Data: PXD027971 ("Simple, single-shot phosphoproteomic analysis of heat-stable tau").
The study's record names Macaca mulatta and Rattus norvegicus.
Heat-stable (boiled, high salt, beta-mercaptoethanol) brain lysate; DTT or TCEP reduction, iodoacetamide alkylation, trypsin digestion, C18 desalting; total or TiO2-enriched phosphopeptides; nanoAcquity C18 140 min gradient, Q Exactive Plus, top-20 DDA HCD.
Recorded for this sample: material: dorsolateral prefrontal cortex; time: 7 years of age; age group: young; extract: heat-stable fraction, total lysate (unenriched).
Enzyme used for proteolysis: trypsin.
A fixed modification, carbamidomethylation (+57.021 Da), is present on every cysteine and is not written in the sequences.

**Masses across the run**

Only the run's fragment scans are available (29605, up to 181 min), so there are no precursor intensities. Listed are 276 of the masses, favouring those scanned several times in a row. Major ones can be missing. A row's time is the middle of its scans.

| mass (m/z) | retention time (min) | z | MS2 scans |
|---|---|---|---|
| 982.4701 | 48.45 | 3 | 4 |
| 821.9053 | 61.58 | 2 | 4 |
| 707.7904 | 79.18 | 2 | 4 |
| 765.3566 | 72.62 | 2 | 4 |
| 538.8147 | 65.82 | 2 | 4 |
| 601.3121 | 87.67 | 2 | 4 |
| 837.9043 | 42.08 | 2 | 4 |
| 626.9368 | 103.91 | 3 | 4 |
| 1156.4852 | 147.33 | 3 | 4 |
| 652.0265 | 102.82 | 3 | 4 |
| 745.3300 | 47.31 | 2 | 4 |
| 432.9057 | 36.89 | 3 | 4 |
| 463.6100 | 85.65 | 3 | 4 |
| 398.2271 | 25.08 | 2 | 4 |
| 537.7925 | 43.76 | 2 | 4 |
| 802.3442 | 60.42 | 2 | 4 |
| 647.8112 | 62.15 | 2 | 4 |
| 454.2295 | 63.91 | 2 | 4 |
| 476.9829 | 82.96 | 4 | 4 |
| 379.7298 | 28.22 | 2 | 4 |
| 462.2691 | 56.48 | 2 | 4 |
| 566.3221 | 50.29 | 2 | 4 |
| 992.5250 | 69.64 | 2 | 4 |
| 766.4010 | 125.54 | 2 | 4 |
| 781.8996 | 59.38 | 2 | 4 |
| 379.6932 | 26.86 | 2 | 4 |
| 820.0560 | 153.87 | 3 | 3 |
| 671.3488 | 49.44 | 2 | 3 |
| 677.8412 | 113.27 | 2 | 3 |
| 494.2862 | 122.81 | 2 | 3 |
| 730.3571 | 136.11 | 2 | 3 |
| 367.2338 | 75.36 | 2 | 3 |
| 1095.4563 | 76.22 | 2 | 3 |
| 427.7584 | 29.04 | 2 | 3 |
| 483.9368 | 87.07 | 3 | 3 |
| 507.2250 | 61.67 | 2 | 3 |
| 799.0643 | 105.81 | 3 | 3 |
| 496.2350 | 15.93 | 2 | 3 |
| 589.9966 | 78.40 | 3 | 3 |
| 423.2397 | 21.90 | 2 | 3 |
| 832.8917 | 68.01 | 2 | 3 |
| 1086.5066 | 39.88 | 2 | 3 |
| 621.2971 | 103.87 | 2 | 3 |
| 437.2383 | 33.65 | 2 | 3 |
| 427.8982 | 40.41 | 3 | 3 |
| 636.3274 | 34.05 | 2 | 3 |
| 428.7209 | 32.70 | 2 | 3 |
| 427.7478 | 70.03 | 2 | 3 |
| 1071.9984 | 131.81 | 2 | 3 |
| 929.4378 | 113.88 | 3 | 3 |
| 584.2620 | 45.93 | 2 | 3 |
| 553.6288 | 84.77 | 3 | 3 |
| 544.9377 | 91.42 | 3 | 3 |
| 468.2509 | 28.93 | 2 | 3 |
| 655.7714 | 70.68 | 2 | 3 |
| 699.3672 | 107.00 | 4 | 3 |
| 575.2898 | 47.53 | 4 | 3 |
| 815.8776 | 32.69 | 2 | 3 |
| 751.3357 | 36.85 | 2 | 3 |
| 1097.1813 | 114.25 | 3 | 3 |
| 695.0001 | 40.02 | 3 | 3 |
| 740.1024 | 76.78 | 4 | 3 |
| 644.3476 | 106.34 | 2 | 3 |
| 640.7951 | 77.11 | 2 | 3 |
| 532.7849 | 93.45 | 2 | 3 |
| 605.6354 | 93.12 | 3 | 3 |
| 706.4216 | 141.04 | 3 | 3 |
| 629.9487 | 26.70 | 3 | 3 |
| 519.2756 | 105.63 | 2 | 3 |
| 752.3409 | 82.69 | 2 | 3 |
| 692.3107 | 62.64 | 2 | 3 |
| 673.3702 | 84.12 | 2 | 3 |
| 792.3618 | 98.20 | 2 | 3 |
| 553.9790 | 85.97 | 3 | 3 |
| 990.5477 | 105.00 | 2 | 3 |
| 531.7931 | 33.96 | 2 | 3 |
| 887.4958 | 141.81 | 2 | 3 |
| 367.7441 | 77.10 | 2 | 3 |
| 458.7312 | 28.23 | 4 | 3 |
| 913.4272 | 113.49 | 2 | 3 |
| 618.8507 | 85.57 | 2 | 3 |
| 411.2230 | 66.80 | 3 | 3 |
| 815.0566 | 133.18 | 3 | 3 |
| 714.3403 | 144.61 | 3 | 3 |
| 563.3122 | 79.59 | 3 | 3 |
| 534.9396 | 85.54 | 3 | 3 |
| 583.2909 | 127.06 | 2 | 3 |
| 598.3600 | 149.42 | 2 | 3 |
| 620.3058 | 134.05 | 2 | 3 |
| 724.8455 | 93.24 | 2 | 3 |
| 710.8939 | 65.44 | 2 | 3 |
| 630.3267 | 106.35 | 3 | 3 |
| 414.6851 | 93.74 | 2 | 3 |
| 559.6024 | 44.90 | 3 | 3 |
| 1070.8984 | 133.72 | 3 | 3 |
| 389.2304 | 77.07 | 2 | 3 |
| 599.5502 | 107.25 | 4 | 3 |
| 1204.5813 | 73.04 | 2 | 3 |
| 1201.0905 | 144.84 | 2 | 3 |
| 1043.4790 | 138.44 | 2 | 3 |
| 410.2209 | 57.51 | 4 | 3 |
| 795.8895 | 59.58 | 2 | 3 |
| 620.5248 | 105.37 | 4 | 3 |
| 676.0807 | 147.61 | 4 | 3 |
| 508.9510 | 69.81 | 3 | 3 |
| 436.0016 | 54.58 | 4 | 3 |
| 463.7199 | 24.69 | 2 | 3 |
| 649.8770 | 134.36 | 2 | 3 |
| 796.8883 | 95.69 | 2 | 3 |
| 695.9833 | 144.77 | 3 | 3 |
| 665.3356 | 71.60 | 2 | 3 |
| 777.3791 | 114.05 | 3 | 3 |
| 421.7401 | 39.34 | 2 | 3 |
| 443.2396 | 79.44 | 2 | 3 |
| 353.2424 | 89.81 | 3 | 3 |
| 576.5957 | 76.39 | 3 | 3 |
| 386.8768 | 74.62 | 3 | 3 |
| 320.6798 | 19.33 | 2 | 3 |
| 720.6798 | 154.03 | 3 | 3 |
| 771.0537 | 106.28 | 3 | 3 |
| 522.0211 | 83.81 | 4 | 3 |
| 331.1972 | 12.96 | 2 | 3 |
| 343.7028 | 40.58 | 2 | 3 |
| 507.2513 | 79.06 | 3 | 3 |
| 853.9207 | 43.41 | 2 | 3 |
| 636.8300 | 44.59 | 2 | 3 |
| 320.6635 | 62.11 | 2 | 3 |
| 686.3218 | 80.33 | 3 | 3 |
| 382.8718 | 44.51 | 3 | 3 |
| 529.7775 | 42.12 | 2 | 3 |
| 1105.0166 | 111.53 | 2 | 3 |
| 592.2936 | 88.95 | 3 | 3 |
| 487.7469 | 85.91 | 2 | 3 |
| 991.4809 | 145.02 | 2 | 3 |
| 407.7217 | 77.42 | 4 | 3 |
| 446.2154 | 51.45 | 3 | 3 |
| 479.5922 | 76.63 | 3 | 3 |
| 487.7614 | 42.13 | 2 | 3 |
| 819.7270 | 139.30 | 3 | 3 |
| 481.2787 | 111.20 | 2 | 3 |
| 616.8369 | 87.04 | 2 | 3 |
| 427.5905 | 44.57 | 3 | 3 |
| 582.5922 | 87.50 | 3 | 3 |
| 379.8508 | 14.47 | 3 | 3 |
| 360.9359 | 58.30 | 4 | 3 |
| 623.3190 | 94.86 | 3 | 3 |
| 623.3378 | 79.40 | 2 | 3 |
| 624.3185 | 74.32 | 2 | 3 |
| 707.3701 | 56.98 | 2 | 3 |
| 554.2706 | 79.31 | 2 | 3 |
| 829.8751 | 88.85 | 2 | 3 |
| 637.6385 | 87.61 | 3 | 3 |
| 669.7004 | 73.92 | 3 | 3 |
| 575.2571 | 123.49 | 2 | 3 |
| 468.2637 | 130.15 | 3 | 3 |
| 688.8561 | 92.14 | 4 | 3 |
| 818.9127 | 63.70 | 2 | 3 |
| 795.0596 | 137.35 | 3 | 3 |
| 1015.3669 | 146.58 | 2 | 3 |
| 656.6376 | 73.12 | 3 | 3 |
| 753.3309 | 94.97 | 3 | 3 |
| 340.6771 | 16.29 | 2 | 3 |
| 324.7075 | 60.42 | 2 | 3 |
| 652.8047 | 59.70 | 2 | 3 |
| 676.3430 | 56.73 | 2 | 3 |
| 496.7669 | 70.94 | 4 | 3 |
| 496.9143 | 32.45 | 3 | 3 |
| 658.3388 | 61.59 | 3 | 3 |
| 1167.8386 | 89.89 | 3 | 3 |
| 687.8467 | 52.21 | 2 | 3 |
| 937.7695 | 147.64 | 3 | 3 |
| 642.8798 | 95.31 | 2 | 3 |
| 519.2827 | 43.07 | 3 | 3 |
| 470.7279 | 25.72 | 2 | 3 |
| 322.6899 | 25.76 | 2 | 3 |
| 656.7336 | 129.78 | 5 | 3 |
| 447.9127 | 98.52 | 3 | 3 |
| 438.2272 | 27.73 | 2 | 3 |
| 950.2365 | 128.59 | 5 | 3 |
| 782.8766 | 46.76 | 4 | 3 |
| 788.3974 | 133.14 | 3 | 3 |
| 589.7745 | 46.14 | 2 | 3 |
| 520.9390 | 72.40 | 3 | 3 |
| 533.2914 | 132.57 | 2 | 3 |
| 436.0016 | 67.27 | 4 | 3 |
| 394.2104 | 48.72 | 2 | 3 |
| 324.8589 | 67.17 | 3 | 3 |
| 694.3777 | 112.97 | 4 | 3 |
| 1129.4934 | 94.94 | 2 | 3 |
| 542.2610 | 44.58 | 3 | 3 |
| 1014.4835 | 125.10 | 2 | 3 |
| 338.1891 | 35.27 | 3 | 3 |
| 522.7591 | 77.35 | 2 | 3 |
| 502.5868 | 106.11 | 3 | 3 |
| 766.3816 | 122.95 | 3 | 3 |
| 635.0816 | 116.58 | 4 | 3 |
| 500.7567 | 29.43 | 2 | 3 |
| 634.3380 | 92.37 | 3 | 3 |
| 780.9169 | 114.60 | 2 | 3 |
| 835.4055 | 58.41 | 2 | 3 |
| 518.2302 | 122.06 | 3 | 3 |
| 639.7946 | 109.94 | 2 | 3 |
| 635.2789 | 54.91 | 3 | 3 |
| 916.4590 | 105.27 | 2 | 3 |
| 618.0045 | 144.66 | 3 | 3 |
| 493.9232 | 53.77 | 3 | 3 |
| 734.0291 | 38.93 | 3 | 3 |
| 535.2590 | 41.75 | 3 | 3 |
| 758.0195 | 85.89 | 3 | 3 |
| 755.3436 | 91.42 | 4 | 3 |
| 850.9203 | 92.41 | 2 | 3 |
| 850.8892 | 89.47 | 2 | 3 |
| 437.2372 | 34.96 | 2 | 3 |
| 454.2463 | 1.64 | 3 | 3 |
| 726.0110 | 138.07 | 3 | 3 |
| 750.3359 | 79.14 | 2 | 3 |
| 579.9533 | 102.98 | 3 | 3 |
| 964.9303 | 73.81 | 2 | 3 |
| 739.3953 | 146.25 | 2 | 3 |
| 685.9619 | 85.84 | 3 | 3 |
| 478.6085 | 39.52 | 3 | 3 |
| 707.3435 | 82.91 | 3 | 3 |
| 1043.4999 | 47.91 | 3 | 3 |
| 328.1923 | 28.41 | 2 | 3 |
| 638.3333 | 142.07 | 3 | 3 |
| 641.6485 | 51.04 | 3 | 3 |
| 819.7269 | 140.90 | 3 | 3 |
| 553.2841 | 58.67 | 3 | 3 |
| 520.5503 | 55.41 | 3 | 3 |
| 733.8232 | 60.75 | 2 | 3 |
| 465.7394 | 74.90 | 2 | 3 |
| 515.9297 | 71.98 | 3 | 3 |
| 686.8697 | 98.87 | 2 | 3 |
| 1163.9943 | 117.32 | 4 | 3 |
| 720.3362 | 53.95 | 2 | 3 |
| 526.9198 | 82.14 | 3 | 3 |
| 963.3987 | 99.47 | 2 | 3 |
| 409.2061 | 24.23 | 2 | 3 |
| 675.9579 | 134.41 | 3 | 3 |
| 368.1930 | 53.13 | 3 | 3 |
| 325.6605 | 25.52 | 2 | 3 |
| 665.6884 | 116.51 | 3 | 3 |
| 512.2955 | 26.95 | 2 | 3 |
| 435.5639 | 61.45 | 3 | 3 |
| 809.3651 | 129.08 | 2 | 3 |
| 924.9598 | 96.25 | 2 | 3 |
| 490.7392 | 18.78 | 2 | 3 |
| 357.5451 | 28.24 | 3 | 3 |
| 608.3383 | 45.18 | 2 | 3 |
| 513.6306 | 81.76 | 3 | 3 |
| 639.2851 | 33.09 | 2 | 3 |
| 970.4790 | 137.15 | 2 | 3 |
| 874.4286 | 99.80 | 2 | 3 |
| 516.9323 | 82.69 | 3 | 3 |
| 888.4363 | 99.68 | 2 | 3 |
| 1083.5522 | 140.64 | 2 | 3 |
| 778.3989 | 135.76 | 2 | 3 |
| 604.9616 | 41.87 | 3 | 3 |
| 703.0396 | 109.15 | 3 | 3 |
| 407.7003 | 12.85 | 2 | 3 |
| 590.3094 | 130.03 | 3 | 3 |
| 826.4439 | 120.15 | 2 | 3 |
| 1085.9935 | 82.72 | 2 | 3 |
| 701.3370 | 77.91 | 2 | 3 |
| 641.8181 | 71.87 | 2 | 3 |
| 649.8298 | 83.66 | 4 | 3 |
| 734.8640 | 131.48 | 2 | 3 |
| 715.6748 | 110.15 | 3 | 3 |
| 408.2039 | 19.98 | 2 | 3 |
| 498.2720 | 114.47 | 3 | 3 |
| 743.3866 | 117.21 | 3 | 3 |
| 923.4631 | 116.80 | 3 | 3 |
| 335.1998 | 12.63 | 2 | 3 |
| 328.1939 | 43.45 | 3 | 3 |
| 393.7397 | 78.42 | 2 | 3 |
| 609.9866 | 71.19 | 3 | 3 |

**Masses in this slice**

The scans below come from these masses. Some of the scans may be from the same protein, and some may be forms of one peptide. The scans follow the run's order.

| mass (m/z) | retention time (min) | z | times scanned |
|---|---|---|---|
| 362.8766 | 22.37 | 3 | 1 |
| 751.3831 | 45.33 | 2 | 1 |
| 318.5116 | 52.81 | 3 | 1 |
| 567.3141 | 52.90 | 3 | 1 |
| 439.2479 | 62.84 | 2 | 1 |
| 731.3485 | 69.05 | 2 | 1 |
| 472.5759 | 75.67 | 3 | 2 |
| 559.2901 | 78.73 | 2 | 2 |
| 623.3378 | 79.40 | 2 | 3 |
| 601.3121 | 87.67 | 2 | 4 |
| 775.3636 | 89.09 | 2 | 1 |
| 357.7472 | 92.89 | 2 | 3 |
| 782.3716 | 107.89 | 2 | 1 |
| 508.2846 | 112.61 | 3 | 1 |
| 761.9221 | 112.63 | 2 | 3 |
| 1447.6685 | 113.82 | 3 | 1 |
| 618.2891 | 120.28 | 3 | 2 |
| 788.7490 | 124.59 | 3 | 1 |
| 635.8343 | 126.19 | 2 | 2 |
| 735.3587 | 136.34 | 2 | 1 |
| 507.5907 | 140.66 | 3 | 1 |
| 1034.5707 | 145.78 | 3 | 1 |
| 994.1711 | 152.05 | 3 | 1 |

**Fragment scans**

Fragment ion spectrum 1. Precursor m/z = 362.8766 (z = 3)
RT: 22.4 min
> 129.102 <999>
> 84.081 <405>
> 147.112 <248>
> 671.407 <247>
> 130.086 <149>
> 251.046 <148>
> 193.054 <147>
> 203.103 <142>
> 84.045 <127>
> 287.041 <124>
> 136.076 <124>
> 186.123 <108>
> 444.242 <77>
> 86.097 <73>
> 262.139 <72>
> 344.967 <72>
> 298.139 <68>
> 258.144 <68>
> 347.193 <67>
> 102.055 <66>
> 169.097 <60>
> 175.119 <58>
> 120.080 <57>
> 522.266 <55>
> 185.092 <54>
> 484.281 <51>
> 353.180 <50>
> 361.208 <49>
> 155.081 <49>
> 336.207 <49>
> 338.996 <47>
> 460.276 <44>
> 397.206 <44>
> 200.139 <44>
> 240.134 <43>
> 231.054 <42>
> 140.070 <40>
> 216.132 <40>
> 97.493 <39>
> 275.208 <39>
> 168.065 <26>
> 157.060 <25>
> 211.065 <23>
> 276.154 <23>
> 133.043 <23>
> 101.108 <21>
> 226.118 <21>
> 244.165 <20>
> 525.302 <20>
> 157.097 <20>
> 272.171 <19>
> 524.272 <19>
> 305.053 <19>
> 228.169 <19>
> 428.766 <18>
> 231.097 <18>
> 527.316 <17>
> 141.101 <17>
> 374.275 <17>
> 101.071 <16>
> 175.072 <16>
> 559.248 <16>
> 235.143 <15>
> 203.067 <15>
Peptide call: TEGKPAEVKK (confidence 99%)
Source protein: Microtubule-associated protein (MAP4, F7BEU8)
Peak identities:
| m/z | ion |
|---|---|
| 84.045 | Imm-E-H2O |
| 84.081 | Imm-K-NH3 |
| 101.108 | Imm-K |
| 102.055 | Imm-E |
| 129.102 | y1-H2O |
| 130.086 | y1-NH3 |
| 147.112 | y1 |
| 203.103 | a2 |
| 231.097 | b2 |
| 275.208 | y2 |
| 336.207 | y6(2+) |
| 374.275 | y3 |
| 428.766 | y8(2+) |
| 484.281 | y9-H2O(2+) |
| 671.407 | y6 |

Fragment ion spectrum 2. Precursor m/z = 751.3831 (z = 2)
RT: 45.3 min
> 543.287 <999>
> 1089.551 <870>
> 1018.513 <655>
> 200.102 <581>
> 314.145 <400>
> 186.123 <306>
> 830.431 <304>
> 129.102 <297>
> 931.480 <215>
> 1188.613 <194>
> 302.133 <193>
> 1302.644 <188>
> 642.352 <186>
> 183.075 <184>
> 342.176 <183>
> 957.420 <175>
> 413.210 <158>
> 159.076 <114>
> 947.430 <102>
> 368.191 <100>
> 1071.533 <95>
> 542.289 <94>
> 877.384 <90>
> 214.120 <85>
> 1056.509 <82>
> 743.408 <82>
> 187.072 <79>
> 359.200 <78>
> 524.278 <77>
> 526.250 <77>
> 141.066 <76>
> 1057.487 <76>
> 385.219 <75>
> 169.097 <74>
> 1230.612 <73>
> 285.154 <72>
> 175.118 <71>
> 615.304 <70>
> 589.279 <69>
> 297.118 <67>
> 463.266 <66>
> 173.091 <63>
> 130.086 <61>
Peptide call: AQNVASTSTVPSPSR (confidence 99%)
Source protein: AN1-type zinc finger protein 2B (ZFAND2B, F7B7Y4)
Peak identities:
| m/z | ion |
|---|---|
| 141.066 | int AS-H2O |
| 159.076 | int AS |
| 175.118 | y1 |
| 183.075 | b2-NH3 |
| 186.123 | int NV-CO |
| 200.102 | b2 |
| 214.120 | int NV |
| 285.154 | int NVA |
| 297.118 | b3-NH3 |
| 314.145 | b3 |
| 342.176 | y3-NH3 |
| 359.200 | y3 |
| 385.219 | a4 |
| 413.210 | b4 |
| 526.250 | y5-NH3 |
| 543.287 | y5 |
| 642.352 | y6 |
| 743.408 | y7 |
| 830.431 | y8 |
| 931.480 | y9 |
| 1018.513 | y10 |
| 1071.533 | y11-H2O |
| 1089.551 | y11 |
| 1188.613 | y12 |
| 1302.644 | y13 |

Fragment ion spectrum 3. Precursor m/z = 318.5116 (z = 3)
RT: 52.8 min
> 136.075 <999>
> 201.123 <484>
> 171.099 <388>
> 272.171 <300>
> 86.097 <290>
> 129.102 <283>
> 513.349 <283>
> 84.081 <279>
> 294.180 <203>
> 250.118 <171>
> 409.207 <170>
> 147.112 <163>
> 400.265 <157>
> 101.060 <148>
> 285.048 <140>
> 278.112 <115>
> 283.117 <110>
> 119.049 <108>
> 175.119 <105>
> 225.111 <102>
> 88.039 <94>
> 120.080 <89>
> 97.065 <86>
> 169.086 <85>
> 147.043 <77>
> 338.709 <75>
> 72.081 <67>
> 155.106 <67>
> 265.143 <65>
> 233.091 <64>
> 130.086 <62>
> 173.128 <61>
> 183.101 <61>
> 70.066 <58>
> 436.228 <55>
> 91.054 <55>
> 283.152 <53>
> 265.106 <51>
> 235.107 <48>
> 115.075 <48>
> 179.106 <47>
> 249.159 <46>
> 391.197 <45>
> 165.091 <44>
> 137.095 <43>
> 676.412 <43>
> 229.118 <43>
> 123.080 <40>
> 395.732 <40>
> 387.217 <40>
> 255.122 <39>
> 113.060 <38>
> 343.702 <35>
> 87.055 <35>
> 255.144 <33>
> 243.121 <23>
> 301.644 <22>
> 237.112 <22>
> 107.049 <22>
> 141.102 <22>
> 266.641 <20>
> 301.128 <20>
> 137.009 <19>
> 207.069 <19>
Peptide call: YNYLKPR (confidence 99%)
Source protein: ATP synthase F(0) complex subunit e, mitochondrial (ATP5ME, A0A5F7ZD46)
Peak identities:
| m/z | ion |
|---|---|
| 70.066 | Imm-P |
| 84.081 | Imm-K-NH3 |
| 86.097 | Imm-L/I |
| 87.055 | Imm-N |
| 136.075 | Imm-Y |
| 175.119 | y1 |
| 250.118 | a2 |
| 255.144 | y2-NH3 |
| 272.171 | y2 |
| 278.112 | b2 |
| 338.709 | y5(2+) |
| 387.217 | y6-NH3(2+) |
| 391.197 | int NYL |
| 395.732 | y6(2+) |
| 400.265 | y3 |
| 513.349 | y4 |
| 676.412 | y5 |

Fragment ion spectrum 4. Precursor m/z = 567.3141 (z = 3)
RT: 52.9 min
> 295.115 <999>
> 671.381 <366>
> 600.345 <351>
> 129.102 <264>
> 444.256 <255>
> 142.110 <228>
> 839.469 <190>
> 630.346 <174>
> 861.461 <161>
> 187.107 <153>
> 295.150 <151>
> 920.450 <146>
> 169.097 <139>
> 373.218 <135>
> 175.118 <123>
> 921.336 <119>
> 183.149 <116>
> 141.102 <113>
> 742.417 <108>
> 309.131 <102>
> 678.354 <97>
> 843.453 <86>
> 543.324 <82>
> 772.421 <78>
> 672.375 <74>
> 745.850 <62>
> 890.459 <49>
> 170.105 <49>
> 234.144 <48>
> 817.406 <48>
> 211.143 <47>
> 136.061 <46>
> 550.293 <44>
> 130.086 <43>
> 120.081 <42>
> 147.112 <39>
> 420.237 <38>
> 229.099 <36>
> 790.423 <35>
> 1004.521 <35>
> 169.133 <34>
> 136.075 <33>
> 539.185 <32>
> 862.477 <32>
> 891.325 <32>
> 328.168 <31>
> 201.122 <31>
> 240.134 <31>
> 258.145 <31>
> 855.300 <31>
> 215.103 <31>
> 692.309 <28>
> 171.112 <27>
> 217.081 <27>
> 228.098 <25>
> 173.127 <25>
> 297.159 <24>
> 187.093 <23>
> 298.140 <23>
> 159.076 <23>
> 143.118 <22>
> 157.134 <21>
Peptide call: KTTTLSGTAPAAGVAPTR (confidence 99%)
Source protein: Microtubule-associated protein (MAP4, F7BEU8)
Peak identities:
| m/z | ion |
|---|---|
| 175.118 | y1 |
| 240.134 | int APA |
| 258.145 | int LSG |
| 373.218 | y3 |
| 420.237 | y9(2+) |
| 444.256 | y4 |
| 543.324 | y5 |
| 600.345 | y6 |
| 671.381 | y7 |
| 742.417 | y8 |
| 772.421 | b8-H2O |
| 790.423 | b8 |
| 839.469 | y9 |
| 843.453 | b9-H2O |
| 861.461 | b9 |

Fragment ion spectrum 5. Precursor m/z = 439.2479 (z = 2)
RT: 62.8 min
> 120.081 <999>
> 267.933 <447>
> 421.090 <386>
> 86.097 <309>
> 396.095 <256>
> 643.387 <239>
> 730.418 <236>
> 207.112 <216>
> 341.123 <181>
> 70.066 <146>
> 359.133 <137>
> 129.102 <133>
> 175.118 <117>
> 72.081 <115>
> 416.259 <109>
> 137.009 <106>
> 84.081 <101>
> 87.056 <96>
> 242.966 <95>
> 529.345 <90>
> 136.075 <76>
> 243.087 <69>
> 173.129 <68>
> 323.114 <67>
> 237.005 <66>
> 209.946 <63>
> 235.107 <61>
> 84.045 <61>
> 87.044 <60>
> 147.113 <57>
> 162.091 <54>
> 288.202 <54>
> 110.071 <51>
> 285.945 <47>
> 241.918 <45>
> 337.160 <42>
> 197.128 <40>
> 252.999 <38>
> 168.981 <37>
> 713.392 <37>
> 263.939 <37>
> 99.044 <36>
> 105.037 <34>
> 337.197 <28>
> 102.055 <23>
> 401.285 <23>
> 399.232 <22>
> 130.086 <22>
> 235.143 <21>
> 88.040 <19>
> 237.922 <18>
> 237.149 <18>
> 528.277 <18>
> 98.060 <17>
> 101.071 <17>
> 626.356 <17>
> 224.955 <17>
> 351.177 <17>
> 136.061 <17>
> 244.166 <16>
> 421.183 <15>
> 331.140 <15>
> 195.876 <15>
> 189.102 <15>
Peptide call: FSNLQIR (confidence 99%)
Source protein: Glial fibrillary acidic protein (GFAP, I2CYJ9)
Peak identities:
| m/z | ion |
|---|---|
| 84.045 | Imm-Q-NH3 |
| 86.097 | Imm-L/I |
| 87.056 | Imm-N |
| 101.071 | Imm-Q |
| 120.081 | Imm-F |
| 175.118 | y1 |
| 207.112 | a2 |
| 235.107 | b2 |
| 288.202 | y2 |
| 331.140 | b3-H2O |
| 399.232 | y3-NH3 |
| 416.259 | y3 |
| 529.345 | y4 |
| 626.356 | y5-NH3 |
| 643.387 | y5 |
| 713.392 | y6-NH3 |
| 730.418 | y6 |

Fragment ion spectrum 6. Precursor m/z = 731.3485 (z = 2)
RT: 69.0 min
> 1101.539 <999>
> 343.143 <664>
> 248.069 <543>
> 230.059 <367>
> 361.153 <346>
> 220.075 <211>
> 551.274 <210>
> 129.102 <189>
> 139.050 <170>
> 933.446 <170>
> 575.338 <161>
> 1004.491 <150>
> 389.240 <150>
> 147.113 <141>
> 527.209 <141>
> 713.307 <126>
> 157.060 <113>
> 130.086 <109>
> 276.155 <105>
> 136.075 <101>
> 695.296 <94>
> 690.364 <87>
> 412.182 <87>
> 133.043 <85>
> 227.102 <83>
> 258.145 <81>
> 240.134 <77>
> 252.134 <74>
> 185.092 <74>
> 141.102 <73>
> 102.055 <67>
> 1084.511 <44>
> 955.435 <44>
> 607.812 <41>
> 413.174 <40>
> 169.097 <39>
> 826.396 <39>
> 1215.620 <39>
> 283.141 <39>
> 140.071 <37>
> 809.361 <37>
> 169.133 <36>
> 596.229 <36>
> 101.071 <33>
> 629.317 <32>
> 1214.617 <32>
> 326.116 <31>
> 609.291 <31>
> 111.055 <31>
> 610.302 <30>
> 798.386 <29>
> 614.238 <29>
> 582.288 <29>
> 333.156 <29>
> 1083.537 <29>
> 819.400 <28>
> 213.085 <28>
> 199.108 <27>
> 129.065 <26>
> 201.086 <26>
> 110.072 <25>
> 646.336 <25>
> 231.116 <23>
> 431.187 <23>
Peptide call: CSLPANEDSVLEK (confidence 99%)
Source protein: Microtubule-associated protein (MAP4, F7BEU8)
Peak identities:
| m/z | ion |
|---|---|
| 102.055 | Imm-E |
| 129.102 | y1-H2O |
| 130.086 | y1-NH3 |
| 133.043 | a1 |
| 141.102 | int PA-CO |
| 147.113 | y1 |
| 169.097 | int PA |
| 220.075 | a2 |
| 230.059 | b2-H2O |
| 248.069 | b2 |
| 258.145 | y2-H2O |
| 276.155 | y2 |
| 283.141 | int PAN |
| 333.156 | a3 |
| 343.143 | b3-H2O |
| 361.153 | b3 |
| 389.240 | y3 |
| 412.182 | int PANE |
| 527.209 | int PANED |
| 551.274 | y10(2+) |
| 575.338 | y5 |
| 607.812 | y11(2+) |
| 614.238 | int PANEDS |
| 690.364 | y6 |
| 819.400 | y7 |
| 933.446 | y8 |
| 1004.491 | y9 |
| 1083.537 | y10-H2O |
| 1084.511 | y10-NH3 |
| 1101.539 | y10 |
| 1214.617 | y11 |
| 1215.620 | y11 iso1 |

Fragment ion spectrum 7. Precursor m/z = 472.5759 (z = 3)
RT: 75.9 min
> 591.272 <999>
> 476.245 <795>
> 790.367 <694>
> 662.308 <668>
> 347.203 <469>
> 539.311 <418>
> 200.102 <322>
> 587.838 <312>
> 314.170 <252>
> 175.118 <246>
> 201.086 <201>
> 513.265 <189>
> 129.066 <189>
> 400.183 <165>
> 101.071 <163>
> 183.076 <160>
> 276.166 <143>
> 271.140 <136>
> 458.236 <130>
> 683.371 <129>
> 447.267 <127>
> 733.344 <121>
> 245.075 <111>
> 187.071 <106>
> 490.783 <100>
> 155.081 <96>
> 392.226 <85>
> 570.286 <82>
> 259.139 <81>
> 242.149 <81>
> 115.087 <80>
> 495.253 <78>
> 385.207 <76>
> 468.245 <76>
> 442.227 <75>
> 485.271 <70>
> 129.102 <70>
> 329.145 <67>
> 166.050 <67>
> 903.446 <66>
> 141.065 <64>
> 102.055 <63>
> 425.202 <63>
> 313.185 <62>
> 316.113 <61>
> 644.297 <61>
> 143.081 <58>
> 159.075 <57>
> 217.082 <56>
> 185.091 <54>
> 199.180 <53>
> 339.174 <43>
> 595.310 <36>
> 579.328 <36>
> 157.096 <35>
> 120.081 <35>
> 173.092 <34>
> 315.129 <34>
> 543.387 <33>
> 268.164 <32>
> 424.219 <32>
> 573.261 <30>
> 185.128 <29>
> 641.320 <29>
Peptide call: AQAELLGAADEATR (confidence 99%)
Source protein: ATP synthase F(1) complex subunit delta, mitochondrial (STK11, F7ERL9)
Peak identities:
| m/z | ion |
|---|---|
| 101.071 | Imm-Q |
| 102.055 | Imm-E |
| 115.087 | int AA-CO |
| 129.066 | int GA |
| 143.081 | int AA |
| 155.081 | int AT-H2O |
| 159.075 | int AD-CO |
| 173.092 | int AT |
| 175.118 | y1 |
| 183.076 | b2-NH3 |
| 187.071 | int AD |
| 200.102 | b2 |
| 201.086 | int AE |
| 217.082 | int DE-CO |
| 242.149 | int LGA |
| 245.075 | int DE |
| 259.139 | y2-NH3 |
| 271.140 | b3 |
| 276.166 | y2 |
| 313.185 | int LGAA |
| 314.170 | int AEL |
| 315.129 | int GAAD |
| 316.113 | int ADE |
| 329.145 | int QAE |
| 347.203 | y3 |
| 400.183 | b4 |
| 442.227 | int QAEL |
| 458.236 | y4-H2O |
| 476.245 | y4 |
| 485.271 | a5 |
| 495.253 | b5-H2O |
| 513.265 | b5 |
| 573.261 | y5-H2O |
| 591.272 | y5 |
| 644.297 | y6-H2O |
| 662.308 | y6 |
| 683.371 | b7 |
| 733.344 | y7 |
| 790.367 | y8 |
| 903.446 | y9 |

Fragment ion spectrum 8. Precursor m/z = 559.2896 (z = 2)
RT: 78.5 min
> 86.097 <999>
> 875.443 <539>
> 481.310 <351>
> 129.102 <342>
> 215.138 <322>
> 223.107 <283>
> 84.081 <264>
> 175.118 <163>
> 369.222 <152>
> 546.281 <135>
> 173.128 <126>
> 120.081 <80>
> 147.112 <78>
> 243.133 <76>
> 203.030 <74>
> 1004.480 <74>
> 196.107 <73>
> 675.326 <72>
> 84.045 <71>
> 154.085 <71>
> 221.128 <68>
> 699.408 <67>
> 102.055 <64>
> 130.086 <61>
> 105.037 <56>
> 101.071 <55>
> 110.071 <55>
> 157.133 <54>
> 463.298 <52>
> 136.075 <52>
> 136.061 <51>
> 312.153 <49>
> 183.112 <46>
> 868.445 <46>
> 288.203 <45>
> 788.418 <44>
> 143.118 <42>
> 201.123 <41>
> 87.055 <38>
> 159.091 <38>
Peptide call: IESLEEEIR (confidence 99%)
Source protein: Glial fibrillary acidic protein (GFAP, I2CYJ9)
Peak identities:
| m/z | ion |
|---|---|
| 84.045 | Imm-E-H2O |
| 86.097 | Imm-L/I |
| 102.055 | Imm-E |
| 173.128 | int SL-CO |
| 175.118 | y1 |
| 183.112 | int SL-H2O |
| 201.123 | int SL |
| 215.138 | a2 |
| 243.133 | b2 |
| 288.203 | y2 |
| 312.153 | b3-H2O |
| 546.281 | y4 |
| 675.326 | y5 |
| 788.418 | y6 |
| 875.443 | y7 |
| 1004.480 | y8 |

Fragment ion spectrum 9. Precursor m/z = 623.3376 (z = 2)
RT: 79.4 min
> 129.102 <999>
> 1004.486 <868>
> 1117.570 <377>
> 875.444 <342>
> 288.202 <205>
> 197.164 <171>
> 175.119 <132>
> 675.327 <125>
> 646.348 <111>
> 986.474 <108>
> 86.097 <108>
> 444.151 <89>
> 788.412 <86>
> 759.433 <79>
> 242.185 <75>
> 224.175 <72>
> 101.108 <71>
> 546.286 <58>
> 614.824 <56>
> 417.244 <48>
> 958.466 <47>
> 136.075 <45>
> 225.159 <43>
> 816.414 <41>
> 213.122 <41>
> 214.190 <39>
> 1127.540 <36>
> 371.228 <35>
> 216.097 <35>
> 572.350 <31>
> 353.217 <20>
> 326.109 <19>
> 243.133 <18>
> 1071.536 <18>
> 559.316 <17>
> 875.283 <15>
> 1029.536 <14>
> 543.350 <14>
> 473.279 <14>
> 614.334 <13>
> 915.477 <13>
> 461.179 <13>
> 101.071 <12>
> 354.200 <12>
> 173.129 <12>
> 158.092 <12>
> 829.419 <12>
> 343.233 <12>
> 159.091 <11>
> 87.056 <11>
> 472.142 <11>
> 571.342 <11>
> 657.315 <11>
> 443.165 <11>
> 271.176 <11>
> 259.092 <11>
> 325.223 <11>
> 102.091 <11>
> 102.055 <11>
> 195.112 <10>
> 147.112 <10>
Against scan 8, this peptide measures about 128.10 Da heavier. Shared peaks include that scan's y1, y2, y4, y5, y6, y7 and y8. Shifted by that mass: that scan's b2 to 371.228 (b3 here).
Peptide call: KIESLEEEIR (confidence 99%)
Source protein: Glial fibrillary acidic protein (GFAP, I2CYJ9)
Peak identities:
| m/z | ion |
|---|---|
| 86.097 | Imm-L/I |
| 101.108 | a1 |
| 102.055 | Imm-E |
| 158.092 | y1-NH3 |
| 175.119 | y1 |
| 214.190 | a2 |
| 224.175 | b2-H2O |
| 225.159 | b2-NH3 |
| 242.185 | b2 |
| 243.133 | int IE |
| 259.092 | int EE |
| 271.176 | y2-NH3 |
| 288.202 | y2 |
| 343.233 | a3 |
| 353.217 | b3-H2O |
| 354.200 | b3-NH3 |
| 371.228 | b3 |
| 417.244 | y3 |
| 543.350 | a5 |
| 546.286 | y4 |
| 571.342 | b5 |
| 614.334 | p-H2O(2+) |
| 614.824 | p-NH3(2+) |
| 657.315 | y5-H2O |
| 675.327 | y5 |
| 788.412 | y6 |
| 875.444 | y7 |
| 958.466 | b8 |
| 986.474 | y8-H2O |
| 1004.486 | y8 |
| 1117.570 | y9 |

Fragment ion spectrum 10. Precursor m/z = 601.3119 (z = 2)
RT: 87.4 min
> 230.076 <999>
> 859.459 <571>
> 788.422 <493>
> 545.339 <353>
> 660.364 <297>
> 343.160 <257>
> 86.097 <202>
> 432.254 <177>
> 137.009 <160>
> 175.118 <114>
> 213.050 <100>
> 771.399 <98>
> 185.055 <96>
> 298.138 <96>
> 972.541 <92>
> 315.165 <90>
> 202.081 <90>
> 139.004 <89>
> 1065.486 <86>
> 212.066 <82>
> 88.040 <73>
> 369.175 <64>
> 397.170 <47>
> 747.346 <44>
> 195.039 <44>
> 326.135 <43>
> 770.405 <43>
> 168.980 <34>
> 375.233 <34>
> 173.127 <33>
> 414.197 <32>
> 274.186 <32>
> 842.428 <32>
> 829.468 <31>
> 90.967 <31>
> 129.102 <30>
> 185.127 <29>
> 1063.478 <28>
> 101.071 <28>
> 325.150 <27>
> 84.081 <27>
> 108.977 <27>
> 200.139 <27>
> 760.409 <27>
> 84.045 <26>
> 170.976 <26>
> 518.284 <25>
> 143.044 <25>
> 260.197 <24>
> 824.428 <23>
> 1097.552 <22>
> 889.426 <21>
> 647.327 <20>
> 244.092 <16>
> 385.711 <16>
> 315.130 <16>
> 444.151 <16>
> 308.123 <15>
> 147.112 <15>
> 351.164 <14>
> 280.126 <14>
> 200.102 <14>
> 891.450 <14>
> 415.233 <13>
Peptide call: DNLAQDLGTVR (confidence 99%)
Source protein: Glial fibrillary acidic protein (GFAP, I2CYJ9)
Peak identities:
| m/z | ion |
|---|---|
| 84.045 | Imm-Q-NH3 |
| 86.097 | Imm-L/I |
| 88.040 | a1 |
| 101.071 | Imm-Q |
| 175.118 | y1 |
| 185.127 | int LA |
| 200.102 | int AQ |
| 202.081 | a2 |
| 212.066 | b2-H2O |
| 213.050 | b2-NH3 |
| 230.076 | b2 |
| 244.092 | int QD |
| 274.186 | y2 |
| 315.130 | int AQD |
| 315.165 | a3 |
| 325.150 | b3-H2O |
| 326.135 | b3-NH3 |
| 343.160 | b3 |
| 375.233 | y3 |
| 385.711 | y7-H2O(2+) |
| 397.170 | b4-NH3 |
| 414.197 | b4 |
| 432.254 | y4 |
| 545.339 | y5 |
| 660.364 | y6 |
| 770.405 | y7-H2O |
| 771.399 | y7-NH3 |
| 788.422 | y7 |
| 842.428 | y8-NH3 |
| 859.459 | y8 |
| 972.541 | y9 |

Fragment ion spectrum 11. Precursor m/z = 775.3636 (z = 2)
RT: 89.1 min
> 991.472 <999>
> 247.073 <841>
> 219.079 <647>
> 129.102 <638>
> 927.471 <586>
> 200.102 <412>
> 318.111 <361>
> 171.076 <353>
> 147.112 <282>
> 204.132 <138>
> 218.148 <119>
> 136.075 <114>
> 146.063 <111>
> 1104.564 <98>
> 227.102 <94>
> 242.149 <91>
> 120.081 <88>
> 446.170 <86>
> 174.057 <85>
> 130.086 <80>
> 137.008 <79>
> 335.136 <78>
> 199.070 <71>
Peptide call: DMAQLPETEM(+15.99)ALGK (confidence 90%)
Source protein: Microtubule-associated protein (MAP4, F7BEU8)
Peak identities:
| m/z | ion |
|---|---|
| 129.102 | y1-H2O |
| 130.086 | y1-NH3 |
| 147.112 | y1 |
| 200.102 | int AQ |
| 204.132 | y2 |
| 219.079 | a2 |
| 227.102 | int PE |
| 242.149 | int QL |
| 247.073 | b2 |
| 318.111 | b3 |
| 446.170 | b4 |
| 927.471 | y9-CH4SO |
| 991.472 | y9 |
| 1104.564 | y10 |

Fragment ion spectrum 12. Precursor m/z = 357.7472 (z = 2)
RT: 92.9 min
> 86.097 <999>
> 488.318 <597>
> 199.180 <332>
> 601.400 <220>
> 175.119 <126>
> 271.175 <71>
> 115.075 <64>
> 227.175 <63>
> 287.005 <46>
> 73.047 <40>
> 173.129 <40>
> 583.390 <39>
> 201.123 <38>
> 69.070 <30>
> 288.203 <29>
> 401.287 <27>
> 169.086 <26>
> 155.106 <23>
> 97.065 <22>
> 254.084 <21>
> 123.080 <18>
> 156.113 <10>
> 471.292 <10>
Peptide call: none found

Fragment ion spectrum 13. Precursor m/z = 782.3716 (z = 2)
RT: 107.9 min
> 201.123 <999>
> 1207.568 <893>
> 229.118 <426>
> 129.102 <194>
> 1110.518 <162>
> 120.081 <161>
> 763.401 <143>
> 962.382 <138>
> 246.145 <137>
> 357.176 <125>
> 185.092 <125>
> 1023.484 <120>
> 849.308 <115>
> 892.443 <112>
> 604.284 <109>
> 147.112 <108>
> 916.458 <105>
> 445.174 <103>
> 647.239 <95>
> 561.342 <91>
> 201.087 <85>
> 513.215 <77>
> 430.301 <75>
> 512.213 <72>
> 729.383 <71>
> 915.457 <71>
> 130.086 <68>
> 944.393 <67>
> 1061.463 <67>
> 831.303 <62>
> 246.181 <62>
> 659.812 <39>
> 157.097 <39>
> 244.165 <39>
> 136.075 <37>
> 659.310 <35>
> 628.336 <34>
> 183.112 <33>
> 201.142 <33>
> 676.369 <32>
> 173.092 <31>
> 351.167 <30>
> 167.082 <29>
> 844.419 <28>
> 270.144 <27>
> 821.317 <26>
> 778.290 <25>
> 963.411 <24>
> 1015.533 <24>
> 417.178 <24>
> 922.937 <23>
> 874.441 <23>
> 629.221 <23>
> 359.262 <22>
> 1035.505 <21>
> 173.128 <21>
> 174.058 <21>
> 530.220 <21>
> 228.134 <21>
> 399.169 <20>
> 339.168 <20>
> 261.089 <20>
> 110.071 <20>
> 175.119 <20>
Peptide call: DLQPSMESDMALVK (confidence 99%)
Source protein: a variant or close relative of Microtubule-associated protein (MAP4, F7BEU8)
Peak identities:
| m/z | ion |
|---|---|
| 129.102 | y1-H2O |
| 130.086 | y1-NH3 |
| 147.112 | y1 |
| 157.097 | int PS-CO |
| 167.082 | int PS-H2O |
| 185.092 | int PS |
| 201.123 | a2 |
| 229.118 | b2 |
| 246.181 | y2 |
| 261.089 | int ME |
| 339.168 | b3-H2O |
| 357.176 | b3 |
| 359.262 | y3 |
| 430.301 | y4 |
| 445.174 | int PSME |
| 561.342 | y5 |
| 604.284 | y11(2+) |
| 659.310 | y12-H2O(2+) |
| 659.812 | y12-H2O(2+) iso1 |
| 676.369 | y6 |
| 763.401 | y7 |
| 874.441 | y8-H2O |
| 892.443 | y8 |
| 1023.484 | y9 |
| 1110.518 | y10 |
| 1207.568 | y11 |

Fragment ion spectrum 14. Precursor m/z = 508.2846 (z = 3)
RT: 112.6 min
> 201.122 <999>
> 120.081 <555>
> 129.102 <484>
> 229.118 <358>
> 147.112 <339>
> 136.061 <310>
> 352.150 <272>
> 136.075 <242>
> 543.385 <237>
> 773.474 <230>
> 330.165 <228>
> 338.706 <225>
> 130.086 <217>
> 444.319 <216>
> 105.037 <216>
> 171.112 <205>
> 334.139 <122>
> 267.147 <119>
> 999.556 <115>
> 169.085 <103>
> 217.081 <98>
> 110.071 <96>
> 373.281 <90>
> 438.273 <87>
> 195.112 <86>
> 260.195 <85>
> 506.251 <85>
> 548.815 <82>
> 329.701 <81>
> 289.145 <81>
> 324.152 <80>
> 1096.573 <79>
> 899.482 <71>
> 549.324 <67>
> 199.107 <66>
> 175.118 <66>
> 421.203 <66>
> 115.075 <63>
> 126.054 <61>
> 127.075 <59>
Peptide call: DLTPPPETEVALIK (confidence 99%)
Source protein: Microtubule-associated protein (MAP4, F7BEU8)
Peak identities:
| m/z | ion |
|---|---|
| 129.102 | y1-H2O |
| 130.086 | y1-NH3 |
| 147.112 | y1 |
| 171.112 | int VA |
| 195.112 | int PP |
| 199.107 | int TP |
| 201.122 | a2 |
| 229.118 | b2 |
| 260.195 | y2 |
| 324.152 | int PPE |
| 330.165 | b3 |
| 373.281 | y3 |
| 421.203 | int PPPE |
| 444.319 | y4 |
| 543.385 | y5 |
| 548.815 | y10(2+) |
| 773.474 | y7 |

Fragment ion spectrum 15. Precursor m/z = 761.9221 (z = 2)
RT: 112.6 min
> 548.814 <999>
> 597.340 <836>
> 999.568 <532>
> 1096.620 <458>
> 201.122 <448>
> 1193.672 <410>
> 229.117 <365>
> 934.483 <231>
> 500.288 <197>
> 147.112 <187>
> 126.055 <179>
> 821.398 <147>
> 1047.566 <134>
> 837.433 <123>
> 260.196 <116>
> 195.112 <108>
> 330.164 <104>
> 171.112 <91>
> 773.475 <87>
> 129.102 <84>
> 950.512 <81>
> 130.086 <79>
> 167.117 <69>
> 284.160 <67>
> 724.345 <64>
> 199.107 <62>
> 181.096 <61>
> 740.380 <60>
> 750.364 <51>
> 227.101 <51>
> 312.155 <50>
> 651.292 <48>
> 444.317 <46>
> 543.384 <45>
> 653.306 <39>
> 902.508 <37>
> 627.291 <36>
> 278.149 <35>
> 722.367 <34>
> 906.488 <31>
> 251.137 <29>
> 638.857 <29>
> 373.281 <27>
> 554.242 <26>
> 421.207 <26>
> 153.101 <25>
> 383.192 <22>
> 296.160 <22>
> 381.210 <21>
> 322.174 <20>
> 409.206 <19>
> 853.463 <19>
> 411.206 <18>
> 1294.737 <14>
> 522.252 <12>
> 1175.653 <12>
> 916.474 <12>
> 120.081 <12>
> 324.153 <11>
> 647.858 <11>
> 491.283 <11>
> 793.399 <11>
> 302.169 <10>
The same neutral mass as scan 14, at another charge and at about the same time. The peaks in common include that scan's b3, y1, y2, y3, y4, y5, y7 and y10(2+).
Peptide call: DLTPPPETEVALIK (confidence 99%)
Source protein: Microtubule-associated protein (MAP4, F7BEU8)
Peak identities:
| m/z | ion |
|---|---|
| 129.102 | y1-H2O |
| 130.086 | y1-NH3 |
| 147.112 | y1 |
| 167.117 | int PP-CO |
| 171.112 | int VA |
| 181.096 | int TP-H2O |
| 195.112 | int PP |
| 199.107 | int TP |
| 201.122 | a2 |
| 227.101 | int PE |
| 229.117 | b2 |
| 260.196 | y2 |
| 278.149 | int TPP-H2O |
| 296.160 | int TPP |
| 302.169 | a3 |
| 312.155 | b3-H2O |
| 324.153 | int PPE |
| 330.164 | b3 |
| 373.281 | y3 |
| 409.206 | b4-H2O |
| 421.207 | int PPPE |
| 444.317 | y4 |
| 491.283 | y9-H2O(2+) |
| 500.288 | y9(2+) |
| 522.252 | int PPPET |
| 543.384 | y5 |
| 548.814 | y10(2+) |
| 554.242 | int PPETE |
| 597.340 | y11(2+) |
| 638.857 | y12-H2O(2+) |
| 647.858 | y12(2+) |
| 651.292 | int PPPETE |
| 722.367 | a7 |
| 750.364 | b7 |
| 773.475 | y7 |
| 902.508 | y8 |
| 999.568 | y9 |
| 1096.620 | y10 |
| 1175.653 | y11-H2O |
| 1193.672 | y11 |

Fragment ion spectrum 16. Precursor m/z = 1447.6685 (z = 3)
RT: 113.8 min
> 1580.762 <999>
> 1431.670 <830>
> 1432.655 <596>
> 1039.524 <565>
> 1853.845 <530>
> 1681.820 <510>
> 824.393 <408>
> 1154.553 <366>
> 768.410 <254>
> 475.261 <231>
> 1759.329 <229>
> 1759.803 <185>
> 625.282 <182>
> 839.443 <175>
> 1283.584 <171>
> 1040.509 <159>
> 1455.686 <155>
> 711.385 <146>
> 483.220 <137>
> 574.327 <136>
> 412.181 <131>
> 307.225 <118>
Peptide call: APGEQAAAQPHMEIPEGTTAEEAGIGDTPSLEDEAAGHVTQAR with an M+1 precursor (confidence 90%)
Peak identities:
| m/z | ion |
|---|---|
| 412.181 | int PGEQ |
| 475.261 | y4 |
| 483.220 | b5 |
| 574.327 | y5 |
| 625.282 | b7 |
| 711.385 | y6 |
| 768.410 | y7 |
| 824.393 | b9 |
| 839.443 | y8 |
| 1039.524 | y10 |
| 1040.509 | b11-H2O |
| 1154.553 | y11 |
| 1283.584 | y12 |
| 1431.670 | b14 |
| 1580.762 | y15 |
| 1681.820 | y16 |
| 1853.845 | y18 |

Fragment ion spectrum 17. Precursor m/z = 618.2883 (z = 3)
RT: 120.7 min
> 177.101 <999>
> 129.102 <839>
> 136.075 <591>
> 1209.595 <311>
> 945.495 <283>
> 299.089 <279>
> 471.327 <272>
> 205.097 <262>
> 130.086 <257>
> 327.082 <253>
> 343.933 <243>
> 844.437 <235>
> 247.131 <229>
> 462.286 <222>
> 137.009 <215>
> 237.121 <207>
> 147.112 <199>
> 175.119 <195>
Peptide call: no peptide assigned

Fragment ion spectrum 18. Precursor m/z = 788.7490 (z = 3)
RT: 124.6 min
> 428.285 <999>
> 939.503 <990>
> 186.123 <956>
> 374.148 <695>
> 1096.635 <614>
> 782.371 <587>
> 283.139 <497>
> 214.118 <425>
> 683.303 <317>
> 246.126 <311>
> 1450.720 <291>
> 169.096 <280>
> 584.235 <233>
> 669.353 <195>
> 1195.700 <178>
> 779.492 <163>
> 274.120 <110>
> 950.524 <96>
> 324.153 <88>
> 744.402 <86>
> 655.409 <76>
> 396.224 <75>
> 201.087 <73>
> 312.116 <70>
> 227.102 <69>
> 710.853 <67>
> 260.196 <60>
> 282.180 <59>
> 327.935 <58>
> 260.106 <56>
Peptide call: NVCLPPEMEVVPTKDQVPALK (confidence 90%)
Source protein: Microtubule-associated protein (MAP4, F7BEU8)
Peak identities:
| m/z | ion |
|---|---|
| 169.096 | int PA |
| 186.123 | a2 |
| 214.118 | b2 |
| 227.102 | int PE |
| 246.126 | int CL-CO |
| 260.106 | int VC |
| 260.196 | y2 |
| 274.120 | int CL |
| 282.180 | int PAL |
| 324.153 | int PPE |
| 374.148 | b3 |
| 396.224 | int QVPA |
| 428.285 | y4 |
| 584.235 | int PPEME |
| 655.409 | y6 |
| 669.353 | int PTKDQV |
| 683.303 | int PPEMEV |
| 939.503 | y17(2+) |
| 1096.635 | y10 |
| 1195.700 | y11 |

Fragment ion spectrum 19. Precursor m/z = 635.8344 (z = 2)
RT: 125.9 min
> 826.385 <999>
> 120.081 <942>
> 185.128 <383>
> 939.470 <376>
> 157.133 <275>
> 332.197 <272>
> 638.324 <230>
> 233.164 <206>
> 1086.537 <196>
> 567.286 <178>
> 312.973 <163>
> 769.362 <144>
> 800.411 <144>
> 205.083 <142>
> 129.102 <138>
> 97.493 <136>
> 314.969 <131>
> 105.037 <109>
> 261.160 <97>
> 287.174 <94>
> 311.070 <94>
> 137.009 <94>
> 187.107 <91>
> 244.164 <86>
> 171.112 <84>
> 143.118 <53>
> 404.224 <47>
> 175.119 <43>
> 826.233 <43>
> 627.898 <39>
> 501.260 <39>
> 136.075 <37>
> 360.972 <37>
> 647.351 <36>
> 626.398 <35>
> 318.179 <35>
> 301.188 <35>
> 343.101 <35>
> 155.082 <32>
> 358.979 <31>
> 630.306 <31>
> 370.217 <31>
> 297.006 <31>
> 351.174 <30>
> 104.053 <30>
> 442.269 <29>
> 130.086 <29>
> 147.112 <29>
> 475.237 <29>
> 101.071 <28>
Peptide call: ALFLGMAYGATR (confidence 99%)
Source protein: ATP synthase F(0) complex subunit e, mitochondrial (ATP5ME, A0A5F7ZD46)
Peak identities:
| m/z | ion |
|---|---|
| 104.053 | Imm-M |
| 120.081 | Imm-F |
| 136.075 | Imm-Y |
| 143.118 | int LG-CO |
| 157.133 | a2 |
| 171.112 | int LG |
| 175.119 | y1 |
| 185.128 | b2 |
| 233.164 | int LF-CO |
| 261.160 | int LF |
| 318.179 | int FLG |
| 332.197 | b3 |
| 404.224 | y4 |
| 567.286 | y5 |
| 638.324 | y6 |
| 769.362 | y7 |
| 826.385 | y8 |
| 939.470 | y9 |
| 1086.537 | y10 |

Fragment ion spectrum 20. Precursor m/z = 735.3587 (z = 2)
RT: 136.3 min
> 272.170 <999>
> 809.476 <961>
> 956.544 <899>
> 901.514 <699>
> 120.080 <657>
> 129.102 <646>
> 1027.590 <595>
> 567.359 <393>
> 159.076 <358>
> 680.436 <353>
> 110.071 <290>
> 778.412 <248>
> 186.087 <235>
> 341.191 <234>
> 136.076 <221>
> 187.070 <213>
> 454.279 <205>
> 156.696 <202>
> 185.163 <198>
Peptide call: none found

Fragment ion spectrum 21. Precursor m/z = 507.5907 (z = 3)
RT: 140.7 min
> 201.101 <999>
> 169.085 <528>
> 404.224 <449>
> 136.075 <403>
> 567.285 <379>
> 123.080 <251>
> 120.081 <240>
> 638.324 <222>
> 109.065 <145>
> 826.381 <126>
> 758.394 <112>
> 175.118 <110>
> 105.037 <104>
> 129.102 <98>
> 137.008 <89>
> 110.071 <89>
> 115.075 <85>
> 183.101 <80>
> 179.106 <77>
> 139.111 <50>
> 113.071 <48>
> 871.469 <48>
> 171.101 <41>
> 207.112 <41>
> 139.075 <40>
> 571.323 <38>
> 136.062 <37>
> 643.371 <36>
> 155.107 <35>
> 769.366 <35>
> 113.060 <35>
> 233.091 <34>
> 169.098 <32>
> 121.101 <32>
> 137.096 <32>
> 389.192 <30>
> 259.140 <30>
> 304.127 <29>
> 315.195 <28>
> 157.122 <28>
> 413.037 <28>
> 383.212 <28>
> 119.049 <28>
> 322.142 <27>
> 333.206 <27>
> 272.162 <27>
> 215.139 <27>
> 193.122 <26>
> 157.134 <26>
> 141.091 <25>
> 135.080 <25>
Against scan 19, the neutral mass is about 250.10 Da heavier. The peaks in common include scan 19's y1, y4, y5, y6, y7 and y8.
Peptide call: YSALFLGMAYGATR (confidence 99%)
Source protein: ATP synthase F(0) complex subunit e, mitochondrial (ATP5ME, A0A5F7ZD46)
Peak identities:
| m/z | ion |
|---|---|
| 120.081 | Imm-F |
| 136.075 | Imm-Y |
| 175.118 | y1 |
| 233.091 | b2-H2O |
| 259.140 | y2-NH3 |
| 272.162 | int SAL |
| 304.127 | b3-H2O |
| 322.142 | b3 |
| 404.224 | y4 |
| 567.285 | y5 |
| 638.324 | y6 |
| 769.366 | y7 |
| 826.381 | y8 |

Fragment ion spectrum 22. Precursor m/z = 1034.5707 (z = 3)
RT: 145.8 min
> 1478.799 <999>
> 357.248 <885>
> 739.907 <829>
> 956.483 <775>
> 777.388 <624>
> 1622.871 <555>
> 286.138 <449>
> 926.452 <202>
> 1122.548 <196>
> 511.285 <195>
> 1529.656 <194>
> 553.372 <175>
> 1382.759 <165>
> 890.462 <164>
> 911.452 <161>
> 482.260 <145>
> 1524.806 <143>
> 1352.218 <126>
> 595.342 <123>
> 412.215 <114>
Peptide call: DGILTLANNVTPAKDVPPLSETEATPVPIK with an M+1 precursor (confidence 60%)
Source protein: Microtubule-associated protein (MAP4, F7BEU8), if the peptide is right
Peak identities:
| m/z | ion |
|---|---|
| 286.138 | b3 |
| 357.248 | y3 |
| 412.215 | int NVTP |
| 482.260 | b5-H2O |
| 511.285 | int PAKDV |
| 553.372 | y5 |
| 595.342 | b6-H2O |
| 739.907 | y14(2+) |
| 1478.799 | y14 |
| 1622.871 | b16 |

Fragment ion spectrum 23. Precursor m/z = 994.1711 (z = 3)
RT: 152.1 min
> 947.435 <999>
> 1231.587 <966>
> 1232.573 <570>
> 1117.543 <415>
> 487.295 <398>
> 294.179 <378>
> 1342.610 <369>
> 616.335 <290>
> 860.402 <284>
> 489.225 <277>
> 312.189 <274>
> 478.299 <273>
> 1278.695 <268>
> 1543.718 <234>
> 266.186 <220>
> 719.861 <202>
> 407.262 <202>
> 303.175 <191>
Peptide call: ATTQSPSWTAPPVIALQNGLSEDEALQR (confidence 90%)
Source protein: AN1-type zinc finger protein 2B (ZFAND2B, F7B7Y4)
Peak identities:
| m/z | ion |
|---|---|
| 294.179 | int PPV |
| 303.175 | y2 |
| 407.262 | int PPVI |
| 478.299 | int PPVIA |
| 487.295 | y4 |
| 489.225 | b5 |
| 616.335 | y5 |
| 860.402 | y7 |
| 947.435 | y8 |
| 1117.543 | y10 |
| 1231.587 | y11 |
| 1342.610 | y12-NH3 |

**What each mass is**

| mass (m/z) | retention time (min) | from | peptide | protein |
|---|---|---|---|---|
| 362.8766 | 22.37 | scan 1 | TEGKPAEVKK | MAP4 |
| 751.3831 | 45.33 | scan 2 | AQNVASTSTVPSPSR | ZFAND2B |
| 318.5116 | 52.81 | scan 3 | YNYLKPR | ATP5ME |
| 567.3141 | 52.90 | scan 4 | KTTTLSGTAPAAGVAPTR | MAP4 |
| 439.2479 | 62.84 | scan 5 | FSNLQIR | GFAP |
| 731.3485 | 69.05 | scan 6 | CSLPANEDSVLEK | MAP4 |
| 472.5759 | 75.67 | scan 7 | AQAELLGAADEATR | STK11 |
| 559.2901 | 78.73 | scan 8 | IESLEEEIR | GFAP |
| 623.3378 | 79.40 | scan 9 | KIESLEEEIR | GFAP |
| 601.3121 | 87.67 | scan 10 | DNLAQDLGTVR | GFAP |
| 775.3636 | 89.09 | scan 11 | DMAQLPETEM(+15.99)ALGK | MAP4 |
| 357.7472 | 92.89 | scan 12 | unknown | - |
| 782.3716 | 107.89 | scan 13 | DLQPSMESDMALVK | a variant or close relative of MAP4 |
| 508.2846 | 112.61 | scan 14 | DLTPPPETEVALIK | MAP4 |
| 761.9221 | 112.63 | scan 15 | DLTPPPETEVALIK | MAP4 |
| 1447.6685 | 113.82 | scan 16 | APGEQAAAQPHMEIPEGTTAEEAGIGDTPSLEDEAAGHVTQAR with an M+1 precursor | - |
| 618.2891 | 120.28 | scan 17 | unknown | - |
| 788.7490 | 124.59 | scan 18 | NVCLPPEMEVVPTKDQVPALK | MAP4 |
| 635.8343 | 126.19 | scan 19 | ALFLGMAYGATR | ATP5ME |
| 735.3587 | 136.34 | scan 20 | unknown | - |
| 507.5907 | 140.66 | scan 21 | YSALFLGMAYGATR | ATP5ME |
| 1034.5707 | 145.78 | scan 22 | DGILTLANNVTPAKDVPPLSETEATPVPIK with an M+1 precursor (uncertain) | MAP4, if the peptide is right |
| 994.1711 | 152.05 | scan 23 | ATTQSPSWTAPPVIALQNGLSEDEALQR | ZFAND2B |

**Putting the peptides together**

- Scans 1, 4, 6, 11, 13, 14, 15 and 18: 7 peptides of Microtubule-associated protein (MAP4, F7BEU8) or of its close relatives. Scan 22 may belong here too.
- Scans 2 and 23: 2 peptides of AN1-type zinc finger protein 2B (ZFAND2B, F7B7Y4). These scans cover residues 152-166 and 177-204 of its 257 residues.
- Scans 3, 19 and 21: 3 peptides of ATP synthase F(0) complex subunit e, mitochondrial (ATP5ME, A0A5F7ZD46). These scans cover residues 166-186 of its 221 residues.
- Scans 5, 8, 9 and 10: 4 peptides of Glial fibrillary acidic protein (GFAP, I2CYJ9). These scans cover residues 142-152, 189-198 and 384-390 of its 432 residues.